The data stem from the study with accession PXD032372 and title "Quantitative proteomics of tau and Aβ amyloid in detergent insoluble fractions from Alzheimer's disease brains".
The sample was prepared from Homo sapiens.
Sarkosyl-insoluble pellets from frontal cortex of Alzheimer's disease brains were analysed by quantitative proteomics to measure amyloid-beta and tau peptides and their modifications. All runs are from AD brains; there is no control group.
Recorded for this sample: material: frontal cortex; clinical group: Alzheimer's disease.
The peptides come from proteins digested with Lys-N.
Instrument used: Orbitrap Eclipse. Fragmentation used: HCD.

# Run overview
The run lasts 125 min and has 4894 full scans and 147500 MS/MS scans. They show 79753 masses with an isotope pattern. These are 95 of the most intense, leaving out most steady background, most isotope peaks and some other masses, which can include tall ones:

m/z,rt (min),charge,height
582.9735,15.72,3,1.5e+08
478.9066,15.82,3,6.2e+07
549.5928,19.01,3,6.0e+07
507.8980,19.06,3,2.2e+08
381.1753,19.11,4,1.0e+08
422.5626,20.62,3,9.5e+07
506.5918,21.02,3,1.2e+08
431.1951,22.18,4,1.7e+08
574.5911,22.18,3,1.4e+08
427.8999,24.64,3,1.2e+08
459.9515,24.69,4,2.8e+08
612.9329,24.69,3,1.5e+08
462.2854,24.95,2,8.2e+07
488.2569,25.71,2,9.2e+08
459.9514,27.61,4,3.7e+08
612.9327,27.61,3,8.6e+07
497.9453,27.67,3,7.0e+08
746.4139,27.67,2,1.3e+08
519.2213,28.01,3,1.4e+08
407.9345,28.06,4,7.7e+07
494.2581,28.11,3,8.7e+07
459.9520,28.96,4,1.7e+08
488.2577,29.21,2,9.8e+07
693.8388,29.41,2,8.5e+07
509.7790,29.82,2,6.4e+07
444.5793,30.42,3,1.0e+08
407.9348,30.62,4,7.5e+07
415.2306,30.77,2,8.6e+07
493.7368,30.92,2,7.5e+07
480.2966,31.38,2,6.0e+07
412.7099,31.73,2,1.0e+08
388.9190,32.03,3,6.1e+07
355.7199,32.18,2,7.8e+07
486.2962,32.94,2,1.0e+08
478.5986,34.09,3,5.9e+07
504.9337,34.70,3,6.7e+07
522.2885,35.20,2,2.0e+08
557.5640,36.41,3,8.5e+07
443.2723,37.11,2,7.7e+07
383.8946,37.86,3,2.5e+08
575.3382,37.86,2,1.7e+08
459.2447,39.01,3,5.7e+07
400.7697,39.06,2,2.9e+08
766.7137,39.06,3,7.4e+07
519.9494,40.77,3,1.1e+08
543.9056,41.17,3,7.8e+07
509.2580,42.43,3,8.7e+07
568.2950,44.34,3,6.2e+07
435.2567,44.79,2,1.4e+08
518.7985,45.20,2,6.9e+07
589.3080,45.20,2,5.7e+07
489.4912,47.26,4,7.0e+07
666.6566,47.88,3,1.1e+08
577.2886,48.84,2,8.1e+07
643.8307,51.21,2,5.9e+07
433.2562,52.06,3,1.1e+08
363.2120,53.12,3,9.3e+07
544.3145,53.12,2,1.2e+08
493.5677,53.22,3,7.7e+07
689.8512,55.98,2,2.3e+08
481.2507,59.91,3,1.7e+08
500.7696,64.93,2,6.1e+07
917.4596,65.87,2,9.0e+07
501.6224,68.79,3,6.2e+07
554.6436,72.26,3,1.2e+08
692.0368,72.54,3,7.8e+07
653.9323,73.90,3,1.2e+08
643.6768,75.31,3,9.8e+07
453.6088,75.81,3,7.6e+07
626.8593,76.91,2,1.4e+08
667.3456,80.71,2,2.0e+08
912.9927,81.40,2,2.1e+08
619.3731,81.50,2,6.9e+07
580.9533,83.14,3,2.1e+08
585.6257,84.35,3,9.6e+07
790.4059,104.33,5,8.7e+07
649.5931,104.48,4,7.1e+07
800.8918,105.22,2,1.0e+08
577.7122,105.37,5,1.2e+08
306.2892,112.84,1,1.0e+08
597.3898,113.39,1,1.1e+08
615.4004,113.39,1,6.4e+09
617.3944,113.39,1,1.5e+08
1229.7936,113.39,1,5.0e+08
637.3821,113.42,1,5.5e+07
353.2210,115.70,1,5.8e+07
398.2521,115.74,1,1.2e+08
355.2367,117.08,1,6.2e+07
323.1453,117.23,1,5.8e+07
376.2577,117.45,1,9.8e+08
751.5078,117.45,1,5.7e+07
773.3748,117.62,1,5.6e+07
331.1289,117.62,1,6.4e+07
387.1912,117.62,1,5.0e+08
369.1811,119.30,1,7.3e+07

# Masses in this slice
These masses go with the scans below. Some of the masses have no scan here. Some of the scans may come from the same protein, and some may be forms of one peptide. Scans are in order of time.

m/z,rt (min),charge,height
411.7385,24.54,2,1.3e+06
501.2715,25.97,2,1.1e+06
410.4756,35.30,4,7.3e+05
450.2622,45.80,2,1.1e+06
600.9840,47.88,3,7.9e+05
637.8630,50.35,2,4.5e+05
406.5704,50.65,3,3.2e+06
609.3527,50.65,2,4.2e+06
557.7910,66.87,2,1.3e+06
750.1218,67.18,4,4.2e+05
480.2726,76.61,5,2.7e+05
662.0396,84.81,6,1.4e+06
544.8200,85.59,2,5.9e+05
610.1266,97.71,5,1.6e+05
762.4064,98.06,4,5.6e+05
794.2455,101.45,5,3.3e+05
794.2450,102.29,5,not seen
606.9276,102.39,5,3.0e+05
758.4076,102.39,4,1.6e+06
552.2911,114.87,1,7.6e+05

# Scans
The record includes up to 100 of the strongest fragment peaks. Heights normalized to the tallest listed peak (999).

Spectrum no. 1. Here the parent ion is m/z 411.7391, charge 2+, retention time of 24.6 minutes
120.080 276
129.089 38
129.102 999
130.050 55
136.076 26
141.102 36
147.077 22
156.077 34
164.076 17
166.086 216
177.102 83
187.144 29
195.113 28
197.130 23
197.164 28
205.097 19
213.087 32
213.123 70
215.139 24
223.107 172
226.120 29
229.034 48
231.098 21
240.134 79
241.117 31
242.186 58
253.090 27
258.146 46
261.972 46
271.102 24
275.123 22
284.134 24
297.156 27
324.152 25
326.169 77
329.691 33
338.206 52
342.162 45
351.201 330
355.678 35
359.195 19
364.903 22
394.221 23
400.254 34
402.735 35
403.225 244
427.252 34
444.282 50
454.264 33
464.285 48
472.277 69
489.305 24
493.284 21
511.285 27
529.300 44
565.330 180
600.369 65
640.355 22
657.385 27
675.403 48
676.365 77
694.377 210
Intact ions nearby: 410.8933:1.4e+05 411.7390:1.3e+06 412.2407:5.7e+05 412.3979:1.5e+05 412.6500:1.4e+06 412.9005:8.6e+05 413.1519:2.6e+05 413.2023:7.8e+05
Candidate peptides:
#1 KETIKGF - confident, 98%
Labelled peaks:
imm(F) 120.080
y1 166.086
int(TI-CO) 187.144
int(TI-H2O) 197.130
y2-H2O 205.097
int(ET-H2O) 213.087
int(TI) 215.139
y2 223.107
int(ET) 231.098
b2-H2O 240.134
b2-NH3 241.117
int(IK) 242.186
b2 258.146
b3-NH3 342.162
y3 351.201
b3 359.195
int(TIKG) 400.254
precursor-H2O^2+ 402.735
precursor-NH3^2+ 403.225
a4 444.282
b4-H2O 454.264
y4 464.285
b4 472.277
y5 565.330
b5 600.369
b6-NH3 640.355
b6 657.385
y6-H2O 676.365
y6 694.377

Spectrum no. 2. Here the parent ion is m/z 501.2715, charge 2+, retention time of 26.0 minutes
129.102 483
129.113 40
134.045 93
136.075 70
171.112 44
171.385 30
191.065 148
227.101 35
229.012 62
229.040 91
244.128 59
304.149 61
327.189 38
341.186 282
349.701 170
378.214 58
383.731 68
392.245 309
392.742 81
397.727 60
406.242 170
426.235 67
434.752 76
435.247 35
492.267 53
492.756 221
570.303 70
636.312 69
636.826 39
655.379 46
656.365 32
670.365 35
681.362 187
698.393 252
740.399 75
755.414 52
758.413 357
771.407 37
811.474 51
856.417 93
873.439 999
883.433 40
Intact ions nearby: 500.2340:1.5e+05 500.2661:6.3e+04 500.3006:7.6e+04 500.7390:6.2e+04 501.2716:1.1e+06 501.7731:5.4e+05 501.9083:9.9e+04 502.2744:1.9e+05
Candidate peptides:
#1 KDGRLQIGD - probable, 95%
Labelled peaks:
imm(R) 129.113
y1 134.045
int(IG) 171.112
y2 191.065
b2-NH3 227.101
b2 244.128
y3 304.149
b6-NH3^2+ 341.186
b6^2+ 349.701
b7-NH3^2+ 397.727
b7^2+ 406.242
b8-NH3^2+ 426.235
b8^2+ 434.752
precursor-H2O^2+ 492.267
precursor-NH3^2+ 492.756
b6-NH3 681.362
b6 698.393
y7-H2O 740.399
y7 758.413
b7 811.474
y8-NH3 856.417
y8 873.439

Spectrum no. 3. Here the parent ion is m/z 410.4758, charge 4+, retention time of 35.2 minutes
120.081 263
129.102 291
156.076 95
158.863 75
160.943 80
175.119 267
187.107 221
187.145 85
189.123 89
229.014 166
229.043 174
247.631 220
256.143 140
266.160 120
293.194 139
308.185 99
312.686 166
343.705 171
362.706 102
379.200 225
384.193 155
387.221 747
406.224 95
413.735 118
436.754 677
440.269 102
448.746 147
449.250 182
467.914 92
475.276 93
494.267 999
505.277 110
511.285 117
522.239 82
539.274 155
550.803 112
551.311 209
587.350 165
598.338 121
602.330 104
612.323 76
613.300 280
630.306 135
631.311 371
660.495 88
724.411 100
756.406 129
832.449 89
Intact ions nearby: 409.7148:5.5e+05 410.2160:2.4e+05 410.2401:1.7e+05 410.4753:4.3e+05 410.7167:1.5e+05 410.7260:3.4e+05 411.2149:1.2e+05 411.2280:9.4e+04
Candidate peptides:
#1 KHC(+57.02)ILDVSANAVRR - confident, 99%
Labelled peaks:
y1 175.119
int(VS) 187.107
b2 266.160
y5^2+ 308.185
y6^2+ 343.705
b6^2+ 384.193
y7^2+ 387.221
y8^2+ 436.754
y9^2+ 494.267
b4 539.274
y10^2+ 550.803
y5-NH3 598.338
y7-NH3 756.406

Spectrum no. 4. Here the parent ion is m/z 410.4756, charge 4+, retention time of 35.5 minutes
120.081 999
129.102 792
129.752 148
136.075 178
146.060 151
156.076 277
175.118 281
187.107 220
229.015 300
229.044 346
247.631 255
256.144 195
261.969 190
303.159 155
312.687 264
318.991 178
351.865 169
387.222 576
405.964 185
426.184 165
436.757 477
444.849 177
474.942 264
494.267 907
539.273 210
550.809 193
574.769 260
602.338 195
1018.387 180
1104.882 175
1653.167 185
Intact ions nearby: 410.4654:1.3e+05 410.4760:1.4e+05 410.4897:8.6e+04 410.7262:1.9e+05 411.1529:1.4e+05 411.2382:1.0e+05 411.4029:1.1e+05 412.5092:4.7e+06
Same precursor as scan 3 and at about the same time. Shared peaks include scan 3's b4, y1, y7^2+, y8^2+, y9^2+ and y10^2+.
Candidate peptides:
#1 KHC(+57.02)ILDVSANAVRR - probable, 90%
Labelled peaks:
y1 175.118
y7^2+ 387.222
b3 426.184
y8^2+ 436.757
y9^2+ 494.267
b4 539.273
y10^2+ 550.809

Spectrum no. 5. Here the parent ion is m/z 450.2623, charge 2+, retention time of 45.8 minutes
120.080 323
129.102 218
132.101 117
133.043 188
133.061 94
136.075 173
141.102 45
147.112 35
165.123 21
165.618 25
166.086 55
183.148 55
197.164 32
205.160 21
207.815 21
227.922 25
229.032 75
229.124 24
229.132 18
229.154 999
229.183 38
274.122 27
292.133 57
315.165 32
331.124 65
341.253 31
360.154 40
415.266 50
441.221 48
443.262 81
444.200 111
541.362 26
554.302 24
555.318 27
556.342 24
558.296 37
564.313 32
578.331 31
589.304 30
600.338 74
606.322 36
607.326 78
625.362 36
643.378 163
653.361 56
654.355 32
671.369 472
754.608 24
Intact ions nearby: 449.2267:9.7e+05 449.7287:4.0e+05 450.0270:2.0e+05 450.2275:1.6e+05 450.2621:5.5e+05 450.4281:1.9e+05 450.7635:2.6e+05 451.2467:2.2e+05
Candidate peptides:
#1 KVLDSGAPI - confident, 99%
Labelled peaks:
y1 132.101
y2 229.154
int(DSGA) 331.124
b3 341.253
b6 600.338
a7 643.378
b7-H2O 653.361
b7 671.369

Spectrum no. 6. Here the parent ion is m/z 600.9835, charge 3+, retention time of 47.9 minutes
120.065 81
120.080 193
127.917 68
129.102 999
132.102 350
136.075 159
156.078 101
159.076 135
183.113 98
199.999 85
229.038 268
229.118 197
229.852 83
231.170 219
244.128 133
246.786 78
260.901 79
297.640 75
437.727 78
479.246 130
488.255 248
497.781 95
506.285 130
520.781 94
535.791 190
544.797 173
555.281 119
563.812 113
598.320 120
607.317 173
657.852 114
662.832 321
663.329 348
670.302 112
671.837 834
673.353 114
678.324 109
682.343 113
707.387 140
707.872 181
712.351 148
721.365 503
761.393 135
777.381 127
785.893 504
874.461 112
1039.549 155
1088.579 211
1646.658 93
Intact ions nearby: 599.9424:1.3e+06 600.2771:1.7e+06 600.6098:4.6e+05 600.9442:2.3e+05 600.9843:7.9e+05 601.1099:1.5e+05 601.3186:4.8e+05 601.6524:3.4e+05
Candidate peptides:
#1 KRQAQSPSGVSSEVEVL - probable, 90%
Labelled peaks:
y1 132.102
int(EV) 229.118
y2 231.170
int(SGV) 244.128
b12^2+ 607.317
b13-H2O^2+ 662.832
b13-NH3^2+ 663.329
b13^2+ 671.837
b14^2+ 721.365
b15-NH3^2+ 777.381
b15^2+ 785.893

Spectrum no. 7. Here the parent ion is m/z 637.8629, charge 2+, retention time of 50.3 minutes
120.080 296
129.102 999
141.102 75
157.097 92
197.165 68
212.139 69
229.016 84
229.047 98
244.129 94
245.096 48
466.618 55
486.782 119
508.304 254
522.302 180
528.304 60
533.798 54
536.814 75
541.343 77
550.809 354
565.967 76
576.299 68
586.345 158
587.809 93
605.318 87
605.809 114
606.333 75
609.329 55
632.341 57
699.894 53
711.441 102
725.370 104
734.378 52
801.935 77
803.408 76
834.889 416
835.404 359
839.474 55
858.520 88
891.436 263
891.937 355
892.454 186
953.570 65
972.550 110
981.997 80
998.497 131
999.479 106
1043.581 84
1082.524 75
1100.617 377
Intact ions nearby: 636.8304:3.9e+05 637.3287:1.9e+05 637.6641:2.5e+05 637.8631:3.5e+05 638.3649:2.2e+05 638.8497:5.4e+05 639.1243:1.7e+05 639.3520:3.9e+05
Candidate peptides:
#1 KGGK(+57.02)IGLFGGAGVG - unlikely, 35%
Labelled peaks:
imm(F) 120.080
y2-H2O 157.097
b10^2+ 486.782
b11^2+ 522.302
b5 541.343
b12^2+ 550.809
b7 711.441
y9 734.378
b8 858.520
b10 972.550
b11 1043.581
b12 1100.617

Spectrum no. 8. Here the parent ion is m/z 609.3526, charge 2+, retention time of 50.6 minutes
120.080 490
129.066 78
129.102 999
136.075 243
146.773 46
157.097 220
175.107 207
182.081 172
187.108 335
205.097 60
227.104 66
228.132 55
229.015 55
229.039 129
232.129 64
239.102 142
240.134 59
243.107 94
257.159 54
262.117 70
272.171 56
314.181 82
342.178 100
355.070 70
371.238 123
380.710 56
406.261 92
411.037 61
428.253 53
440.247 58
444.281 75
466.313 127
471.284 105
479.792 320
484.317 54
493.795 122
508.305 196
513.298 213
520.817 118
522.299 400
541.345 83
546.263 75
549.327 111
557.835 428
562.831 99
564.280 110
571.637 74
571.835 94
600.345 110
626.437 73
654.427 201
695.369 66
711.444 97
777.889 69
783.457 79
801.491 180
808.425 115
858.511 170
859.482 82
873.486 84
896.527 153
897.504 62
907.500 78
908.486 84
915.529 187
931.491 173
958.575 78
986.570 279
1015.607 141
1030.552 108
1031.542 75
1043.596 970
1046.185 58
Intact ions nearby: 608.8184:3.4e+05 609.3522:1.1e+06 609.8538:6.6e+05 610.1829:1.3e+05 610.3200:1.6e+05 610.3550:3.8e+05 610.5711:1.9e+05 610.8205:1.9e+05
Candidate peptides:
#1 KGGKIGLFGGAGVG - confident, 99%
Labelled peaks:
imm(F) 120.080
y2-H2O 157.097
y2 175.107
int(AGV) 228.132
y3 232.129
int(GGAG) 243.107
int(FGG) 262.117
b4 371.238
b5-H2O 466.313
b5 484.317
b11^2+ 493.795
b12-H2O^2+ 513.298
b12^2+ 522.299
b6 541.345
b13-H2O^2+ 562.831
y7 564.280
b13^2+ 571.835
precursor-H2O^2+ 600.345
b7 654.427
b8 801.491
b9 858.511
b10 915.529
a11 958.575
b11 986.570
b12 1043.596

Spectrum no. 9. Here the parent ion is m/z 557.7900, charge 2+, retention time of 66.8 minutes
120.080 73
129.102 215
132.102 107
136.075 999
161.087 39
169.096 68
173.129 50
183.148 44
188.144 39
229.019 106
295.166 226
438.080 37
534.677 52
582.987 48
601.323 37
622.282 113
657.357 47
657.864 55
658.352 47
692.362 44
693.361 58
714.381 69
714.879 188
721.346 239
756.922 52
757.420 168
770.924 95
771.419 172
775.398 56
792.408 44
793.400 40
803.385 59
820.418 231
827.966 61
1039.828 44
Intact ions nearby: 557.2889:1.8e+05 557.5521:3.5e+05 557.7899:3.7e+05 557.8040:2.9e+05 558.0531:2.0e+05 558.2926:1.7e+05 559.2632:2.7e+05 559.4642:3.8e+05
Candidate peptides:
#1 KNTYDVVYL - confident, 99%
Labelled peaks:
y1 132.102
imm(Y) 136.075
y2 295.166
b5 622.282
b6 721.346
b7-NH3 803.385
b7 820.418

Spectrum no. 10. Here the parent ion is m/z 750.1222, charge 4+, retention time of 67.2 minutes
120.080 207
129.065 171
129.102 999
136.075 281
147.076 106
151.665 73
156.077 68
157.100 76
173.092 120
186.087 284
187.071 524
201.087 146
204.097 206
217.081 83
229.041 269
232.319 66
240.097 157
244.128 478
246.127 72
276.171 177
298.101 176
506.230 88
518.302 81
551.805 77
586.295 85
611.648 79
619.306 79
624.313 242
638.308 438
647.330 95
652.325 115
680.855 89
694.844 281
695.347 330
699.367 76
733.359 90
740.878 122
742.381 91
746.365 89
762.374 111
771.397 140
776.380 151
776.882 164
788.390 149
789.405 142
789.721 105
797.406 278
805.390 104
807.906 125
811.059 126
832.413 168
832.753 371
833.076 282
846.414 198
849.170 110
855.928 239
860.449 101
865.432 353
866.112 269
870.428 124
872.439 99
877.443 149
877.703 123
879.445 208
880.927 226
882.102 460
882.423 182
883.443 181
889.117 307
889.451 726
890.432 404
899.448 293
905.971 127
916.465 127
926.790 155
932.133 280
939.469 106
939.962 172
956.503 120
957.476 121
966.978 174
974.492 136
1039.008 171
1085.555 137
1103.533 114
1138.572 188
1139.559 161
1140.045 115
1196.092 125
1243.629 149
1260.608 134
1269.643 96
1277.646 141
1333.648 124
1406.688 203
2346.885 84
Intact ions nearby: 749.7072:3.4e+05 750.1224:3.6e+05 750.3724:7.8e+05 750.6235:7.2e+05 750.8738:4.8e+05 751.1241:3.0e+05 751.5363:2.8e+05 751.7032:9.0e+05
Candidate peptides:
#1 KFIEAGQYNSHLYGTSVQSVREVAEQG - confident, 99%
Labelled peaks:
imm(F) 120.080
imm(Y) 136.075
y2-H2O 186.087
y2-NH3 187.071
y2 204.097
b2 276.171
b4 518.302
b11^2+ 638.308
b12^2+ 694.844
y13^2+ 695.347
b13^2+ 776.380
b13^2+ 13C 776.882
y7 788.390
b21^3+ 789.405
y15^2+ 805.390
b22^3+ 832.413
b22^3+ 13C 832.753
b15-H2O^2+ 846.414
b23^3+ 865.432
y24^3+ 870.428
b24^3+ 889.117
b24^3+ 13C 889.451
b16-NH3^2+ 890.432
b25^3+ 932.133
b17-H2O^2+ 939.469
b17-NH3^2+ 939.962
y9-NH3 957.476
y9 974.492
y20-H2O^2+ 1103.533
b10 1138.572
y22-H2O^2+ 1196.092

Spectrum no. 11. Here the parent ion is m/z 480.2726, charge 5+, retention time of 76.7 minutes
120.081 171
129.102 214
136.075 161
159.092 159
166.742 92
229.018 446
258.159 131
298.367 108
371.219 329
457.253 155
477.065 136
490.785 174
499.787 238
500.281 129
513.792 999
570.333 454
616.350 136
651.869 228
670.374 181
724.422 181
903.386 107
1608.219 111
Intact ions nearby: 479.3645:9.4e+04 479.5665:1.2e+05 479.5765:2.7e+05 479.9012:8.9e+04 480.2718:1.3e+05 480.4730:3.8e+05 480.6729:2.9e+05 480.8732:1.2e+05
Candidate peptides:
#1 KRVIEDLSGPYIWVPARERL - probable, 90%
Labelled peaks:
imm(Y) 136.075
imm(W) 159.092
b6^2+ 371.219
b9-H2O^2+ 490.785
b9^2+ 499.787
y8^2+ 513.792
y9^2+ 570.333
y10^2+ 651.869
y6-NH3 724.422

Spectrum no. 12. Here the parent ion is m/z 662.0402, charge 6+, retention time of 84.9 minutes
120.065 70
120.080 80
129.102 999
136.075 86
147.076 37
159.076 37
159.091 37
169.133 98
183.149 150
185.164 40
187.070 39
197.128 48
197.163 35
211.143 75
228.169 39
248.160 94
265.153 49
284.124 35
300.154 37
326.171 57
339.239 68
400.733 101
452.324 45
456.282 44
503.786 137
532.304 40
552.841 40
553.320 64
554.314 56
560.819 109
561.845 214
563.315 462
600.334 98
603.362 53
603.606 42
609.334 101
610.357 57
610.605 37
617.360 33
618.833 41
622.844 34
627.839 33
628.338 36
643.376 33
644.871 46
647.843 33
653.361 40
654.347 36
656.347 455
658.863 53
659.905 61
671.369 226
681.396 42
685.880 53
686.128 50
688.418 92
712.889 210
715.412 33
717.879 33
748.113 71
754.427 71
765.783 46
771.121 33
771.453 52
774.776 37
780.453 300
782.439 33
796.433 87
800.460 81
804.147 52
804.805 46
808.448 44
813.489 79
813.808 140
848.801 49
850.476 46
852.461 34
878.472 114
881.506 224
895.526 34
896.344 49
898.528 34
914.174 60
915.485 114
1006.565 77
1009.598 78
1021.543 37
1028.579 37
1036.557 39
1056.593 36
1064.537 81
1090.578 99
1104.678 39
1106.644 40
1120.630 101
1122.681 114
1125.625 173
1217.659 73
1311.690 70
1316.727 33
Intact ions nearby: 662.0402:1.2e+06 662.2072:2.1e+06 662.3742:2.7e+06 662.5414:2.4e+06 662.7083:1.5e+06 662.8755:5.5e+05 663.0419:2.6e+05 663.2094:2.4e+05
Candidate peptides: unknown

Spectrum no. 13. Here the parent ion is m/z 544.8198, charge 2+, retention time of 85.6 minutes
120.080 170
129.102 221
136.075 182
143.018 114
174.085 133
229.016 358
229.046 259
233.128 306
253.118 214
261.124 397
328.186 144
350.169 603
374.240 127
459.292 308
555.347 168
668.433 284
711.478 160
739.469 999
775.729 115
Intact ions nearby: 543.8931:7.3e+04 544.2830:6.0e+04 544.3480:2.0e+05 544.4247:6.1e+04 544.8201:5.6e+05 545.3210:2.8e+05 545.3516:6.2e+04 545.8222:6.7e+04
Candidate peptides:
#1 KVVDLLAPYA - probable, 90%
Labelled peaks:
imm(Y) 136.075
int(PY-CO) 233.128
y2 253.118
int(PY) 261.124
int(VDL) 328.186
y3 350.169
b5 555.347
b6 668.433
a7 711.478
b7 739.469

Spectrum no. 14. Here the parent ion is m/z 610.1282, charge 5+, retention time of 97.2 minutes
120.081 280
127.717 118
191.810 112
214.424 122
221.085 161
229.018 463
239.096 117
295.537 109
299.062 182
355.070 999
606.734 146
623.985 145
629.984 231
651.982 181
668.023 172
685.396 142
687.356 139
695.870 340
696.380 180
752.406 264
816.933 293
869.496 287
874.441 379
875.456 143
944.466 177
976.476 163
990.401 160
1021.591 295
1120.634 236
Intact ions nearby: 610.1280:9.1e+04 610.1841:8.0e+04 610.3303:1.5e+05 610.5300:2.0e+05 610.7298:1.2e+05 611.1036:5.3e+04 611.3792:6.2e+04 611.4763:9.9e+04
Candidate peptides:
#1 KSLQDIIAILGM(+15.99)DELSEEDKLTVSRAR - probable, 90%
Labelled peaks:
precursor-NH3^5+ 606.734
b6 685.396
y12-NH3^2+ 687.356
y12^2+ 695.870
y13^2+ 752.406
y14^2+ 816.933
b8 869.496
y15^2+ 874.441
y17^2+ 976.476

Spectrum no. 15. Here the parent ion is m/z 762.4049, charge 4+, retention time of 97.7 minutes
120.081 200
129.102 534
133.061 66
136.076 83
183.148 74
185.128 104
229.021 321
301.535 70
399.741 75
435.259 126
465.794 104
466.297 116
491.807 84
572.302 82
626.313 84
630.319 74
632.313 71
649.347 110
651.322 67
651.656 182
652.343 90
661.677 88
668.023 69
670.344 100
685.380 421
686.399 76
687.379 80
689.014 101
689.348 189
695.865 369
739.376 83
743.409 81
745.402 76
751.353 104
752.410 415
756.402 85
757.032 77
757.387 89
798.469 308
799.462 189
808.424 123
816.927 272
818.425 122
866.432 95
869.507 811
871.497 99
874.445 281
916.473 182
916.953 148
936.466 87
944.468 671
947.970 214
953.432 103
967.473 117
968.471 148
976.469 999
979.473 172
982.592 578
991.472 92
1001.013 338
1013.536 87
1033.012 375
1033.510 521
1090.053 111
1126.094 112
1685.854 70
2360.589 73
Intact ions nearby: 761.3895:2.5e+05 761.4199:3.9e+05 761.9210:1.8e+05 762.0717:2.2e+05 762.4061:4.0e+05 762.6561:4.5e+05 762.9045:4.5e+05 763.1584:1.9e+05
The same neutral mass as scan 14, at another charge and at about the same time. Recurring here: that scan's b6, b8, y12^2+, y13^2+, y14^2+, y15^2+ and y17^2+.
Candidate peptides:
#1 KSLQDIIAILGM(+15.99)DELSEEDKLTVSRAR - confident, 99%
Labelled peaks:
int(IA) 185.128
b7^2+ 399.741
b8^2+ 435.259
y8^2+ 465.794
y8^2+ 13C 466.297
b9^2+ 491.807
b5 572.302
y16^3+ 632.313
y17^3+ 651.322
y11^2+ 652.343
b6 685.380
y18^3+ 689.014
y18^3+ 13C 689.348
y12^2+ 695.865
y13-H2O^2+ 743.409
y13^2+ 752.410
b7 798.469
y14-NH3^2+ 808.424
y14^2+ 816.927
b8 869.507
y15^2+ 874.445
y17-CH4SO^2+ 944.468
y16^2+ 947.970
y17-H2O^2+ 967.473
y17^2+ 976.469
b9 982.592
y18-CH4SO^2+ 1001.013
y18^2+ 1033.012
y18^2+ 13C 1033.510

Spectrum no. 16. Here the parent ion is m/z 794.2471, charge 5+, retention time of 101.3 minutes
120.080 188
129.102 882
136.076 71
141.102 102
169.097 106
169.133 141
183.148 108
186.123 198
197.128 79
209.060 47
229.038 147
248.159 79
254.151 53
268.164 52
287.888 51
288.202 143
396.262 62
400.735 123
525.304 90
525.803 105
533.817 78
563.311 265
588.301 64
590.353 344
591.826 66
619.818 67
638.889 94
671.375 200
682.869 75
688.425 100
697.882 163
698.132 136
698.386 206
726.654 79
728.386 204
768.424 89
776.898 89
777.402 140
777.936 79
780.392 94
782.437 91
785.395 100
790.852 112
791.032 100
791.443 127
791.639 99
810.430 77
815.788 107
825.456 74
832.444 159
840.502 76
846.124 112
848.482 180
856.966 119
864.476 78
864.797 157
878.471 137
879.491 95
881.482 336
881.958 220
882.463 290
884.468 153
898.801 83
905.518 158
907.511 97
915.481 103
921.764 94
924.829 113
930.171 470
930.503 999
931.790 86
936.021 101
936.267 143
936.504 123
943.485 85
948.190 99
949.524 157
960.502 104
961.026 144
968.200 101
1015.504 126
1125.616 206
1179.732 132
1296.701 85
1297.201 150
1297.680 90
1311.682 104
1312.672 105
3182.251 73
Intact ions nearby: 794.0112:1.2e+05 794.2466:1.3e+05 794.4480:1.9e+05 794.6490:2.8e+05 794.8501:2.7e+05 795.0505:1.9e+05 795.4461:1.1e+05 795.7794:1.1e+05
Candidate peptides:
#1 KVLDSGAPIK(+57.02)IPVGPETLGRIMNVIGEPIDERGPIKT - unlikely, 25%
#2 (+57.02)-KVLDSGAPIKIPVGPETLGRIMNVIGEPIDERGPIKT - unlikely, 5%
#3 K(+57.02)VLDSGAPIKIPVGPETLGRIMNVIGEPIDERGPIKT - unlikely, 5%
Labelled peaks (first sequence):
y2 248.159
int(PVG) 254.151
int(GPI) 268.164
int(PIK(+57.02)) 396.262
y7^2+ 400.735
b5-H2O 525.304
b10^2+ 533.817
y10^2+ 563.311
b11^2+ 590.353
b12^2+ 638.889
b7 671.375
b13^2+ 688.425
b8 768.424
y7-H2O 782.437
precursor-NH3^5+ 790.852
y15-H2O^2+ 810.430
b24^3+ 848.482
b9-NH3 864.476
y24^3+ 864.797
y8 915.481
y26^3+ 930.171
y26^3+ 13C 930.503
b27^3+ 948.190
y10 1125.616
b11 1179.732
y24^2+ 1296.701
y24^2+ 13C 1297.201
y12 1311.682

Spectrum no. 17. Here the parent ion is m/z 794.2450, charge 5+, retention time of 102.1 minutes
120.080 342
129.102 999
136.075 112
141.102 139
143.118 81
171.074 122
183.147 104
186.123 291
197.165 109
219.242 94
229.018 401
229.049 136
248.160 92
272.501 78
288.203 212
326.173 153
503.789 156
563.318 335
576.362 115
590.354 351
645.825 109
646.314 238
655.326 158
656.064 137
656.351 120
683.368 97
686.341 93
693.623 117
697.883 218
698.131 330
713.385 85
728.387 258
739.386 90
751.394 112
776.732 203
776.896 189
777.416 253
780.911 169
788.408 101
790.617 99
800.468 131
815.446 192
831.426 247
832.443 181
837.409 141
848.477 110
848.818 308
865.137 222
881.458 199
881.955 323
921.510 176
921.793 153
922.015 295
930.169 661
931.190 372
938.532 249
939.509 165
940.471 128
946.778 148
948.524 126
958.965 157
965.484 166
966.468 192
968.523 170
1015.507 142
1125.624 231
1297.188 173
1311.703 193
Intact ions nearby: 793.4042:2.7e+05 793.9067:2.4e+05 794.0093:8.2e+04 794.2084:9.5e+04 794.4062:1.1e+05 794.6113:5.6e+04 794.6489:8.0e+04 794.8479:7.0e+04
Candidate peptides:
#1 KVLD(+57.02)SGAPIKIPVGPETLGRIMNVIGEPIDERGPIKT - unlikely, 20%
#2 K(+57.02)VLDSGAPIKIPVGPETLGRIMNVIGEPIDERGPIKT - unlikely, 10%
#3 (+57.02)-KVLDSGAPIKIPVGPETLGRIMNVIGEPIDERGPIKT - unlikely, 5%
Labelled peaks (first sequence):
y2 248.160
int(PID) 326.173
y10^2+ 563.318
b11^2+ 590.354
y12^2+ 656.351
b7 728.387
y7 800.468
b23^3+ 815.446
b24^3+ 848.477
b24^3+ 13C 848.818
b9-NH3 921.510
y26^3+ 930.169
b9 938.532
y10 1125.624
y12 1311.703

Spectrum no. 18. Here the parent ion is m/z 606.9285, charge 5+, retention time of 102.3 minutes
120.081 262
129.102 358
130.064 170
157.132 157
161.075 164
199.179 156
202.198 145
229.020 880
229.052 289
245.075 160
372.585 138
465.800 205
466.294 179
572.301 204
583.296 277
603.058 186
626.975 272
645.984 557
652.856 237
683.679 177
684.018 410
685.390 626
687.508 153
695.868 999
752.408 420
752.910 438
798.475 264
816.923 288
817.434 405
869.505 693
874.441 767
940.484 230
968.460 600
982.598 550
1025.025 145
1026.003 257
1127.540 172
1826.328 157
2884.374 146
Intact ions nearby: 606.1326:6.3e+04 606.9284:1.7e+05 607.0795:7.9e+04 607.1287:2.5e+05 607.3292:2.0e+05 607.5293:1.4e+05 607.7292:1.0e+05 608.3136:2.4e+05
Against scan 15, this peptide measures about 15.98 Da lighter. The peaks in common include scan 15's b7, b8, b9, y8^2+, y12^2+, y13^2+, y14^2+ and y15^2+. Shifted by that mass, divided by the ion's charge: that scan's y16^3+ to 626.975, y17^2+ to 968.460, y17^3+ to 645.984, y18^2+ to 1025.025, y18^3+ to 683.679.
Candidate peptides:
#1 KSLQDIIAILGMDELSEEDKLTVSRAR - probable, 90%
Labelled peaks:
int(DE) 245.075
y8^2+ 465.800
b5 572.301
y15^3+ 583.296
y16^3+ 626.975
y17^3+ 645.984
y18^3+ 683.679
y18^3+ 13C 684.018
b6 685.390
y12^2+ 695.868
y13^2+ 752.408
y13^2+ 13C 752.910
b7 798.475
y14^2+ 816.923
b8 869.505
y15^2+ 874.441
y17^2+ 968.460
b9 982.598
y18^2+ 1025.025

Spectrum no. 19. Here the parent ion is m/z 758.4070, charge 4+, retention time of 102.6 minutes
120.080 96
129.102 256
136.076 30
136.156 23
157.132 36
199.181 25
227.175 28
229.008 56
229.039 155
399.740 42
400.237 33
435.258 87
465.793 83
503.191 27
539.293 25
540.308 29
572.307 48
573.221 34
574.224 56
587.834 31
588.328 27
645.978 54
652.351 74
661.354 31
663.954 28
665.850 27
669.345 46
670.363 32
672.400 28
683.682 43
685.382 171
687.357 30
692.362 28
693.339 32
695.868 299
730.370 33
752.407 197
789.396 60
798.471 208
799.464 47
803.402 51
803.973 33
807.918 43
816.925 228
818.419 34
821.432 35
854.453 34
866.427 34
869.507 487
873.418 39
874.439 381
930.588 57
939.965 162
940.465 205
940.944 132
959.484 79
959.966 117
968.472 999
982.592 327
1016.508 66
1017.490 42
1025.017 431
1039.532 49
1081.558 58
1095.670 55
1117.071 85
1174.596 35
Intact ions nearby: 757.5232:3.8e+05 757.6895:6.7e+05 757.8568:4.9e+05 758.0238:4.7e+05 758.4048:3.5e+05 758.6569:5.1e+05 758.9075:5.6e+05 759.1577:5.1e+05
The same neutral mass as scan 18, at another charge and at about the same time. Recurring here: scan 18's y12^2+, y13^2+, y14^2+, y15^2+, y17^2+, y17^3+, y18^2+ and y18^3+.
Candidate peptides:
#1 KSLQDIIAILGMDELSEEDKLTVSRAR - confident, 99%
Labelled peaks:
int(II-CO) 199.181
int(II) 227.175
b7^2+ 399.740
b8^2+ 435.258
y8^2+ 465.793
b5 572.307
y10^2+ 587.834
y17^3+ 645.978
y11^2+ 652.351
y18^3+ 683.682
b6 685.382
y12-NH3^2+ 687.357
y12^2+ 695.868
y13^2+ 752.407
b7 798.471
y14-H2O^2+ 807.918
y14^2+ 816.925
b8 869.507
y15^2+ 874.439
y8 930.588
y16^2+ 939.965
y16^2+ 13C 940.465
y17-H2O^2+ 959.484
y17-NH3^2+ 959.966
y17^2+ 968.472
b9 982.592
y18-NH3^2+ 1016.508
y18^2+ 1025.017
y19^2+ 1081.558
b10 1095.670
y20^2+ 1117.071

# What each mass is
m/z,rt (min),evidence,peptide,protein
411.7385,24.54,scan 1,KETIKGF,ATP5F1B
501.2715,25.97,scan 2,KDGRLQIGD,DLG4 (or a close relative)
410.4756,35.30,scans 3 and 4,KHC(+57.02)ILDVSANAVRR,DLG4
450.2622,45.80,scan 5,KVLDSGAPI,ATP5F1B
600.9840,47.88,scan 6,KRQAQSPSGVSSEVEVL,PPFIA4 (or a close relative)
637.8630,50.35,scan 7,KGGK(+57.02)IGLFGGAGVG (only a guess),"ATP5F1B, if the peptide is right"
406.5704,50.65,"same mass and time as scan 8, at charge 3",KGGKIGLFGGAGVG,ATP5F1B
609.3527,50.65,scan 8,KGGKIGLFGGAGVG,ATP5F1B
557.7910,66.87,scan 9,KNTYDVVYL,DLG4
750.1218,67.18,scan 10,KFIEAGQYNSHLYGTSVQSVREVAEQG,DLG4
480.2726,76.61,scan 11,KRVIEDLSGPYIWVPARERL,DLG4
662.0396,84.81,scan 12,unlabelled,-
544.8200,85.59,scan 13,KVVDLLAPYA,ATP5F1B
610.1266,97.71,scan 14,KSLQDIIAILGM(+15.99)DELSEEDKLTVSRAR,ATP5F1B
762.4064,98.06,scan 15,KSLQDIIAILGM(+15.99)DELSEEDKLTVSRAR,ATP5F1B
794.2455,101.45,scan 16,KVLDSGAPIK(+57.02)IPVGPETLGRIMNVIGEPIDERGPIKT (only a guess),"ATP5F1B, if the peptide is right"
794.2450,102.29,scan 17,KVLD(+57.02)SGAPIKIPVGPETLGRIMNVIGEPIDERGPIKT (only a guess),"ATP5F1B, if the peptide is right"
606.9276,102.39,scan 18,KSLQDIIAILGMDELSEEDKLTVSRAR,ATP5F1B
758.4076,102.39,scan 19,KSLQDIIAILGMDELSEEDKLTVSRAR,ATP5F1B
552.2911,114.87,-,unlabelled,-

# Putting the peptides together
- Scans 1, 5, 8, 13, 14, 15, 18 and 19: 5 peptides of ATP synthase F(1) complex subunit beta, mitochondrial (ATP5F1B, P06576). These scans cover residues 124-132, 188-211, 432-458 and 485-491 of its 529 residues. Scans 7, 16 and 17 may belong here too.
- Scans 2, 3, 4, 9, 10 and 11: 5 peptides of Disks large homolog 4 (DLG4, P78352). These scans cover residues 202-210, 233-241, 597-637 and 705-724 of its 724 residues. 1 of the peptides could also come from a close relative.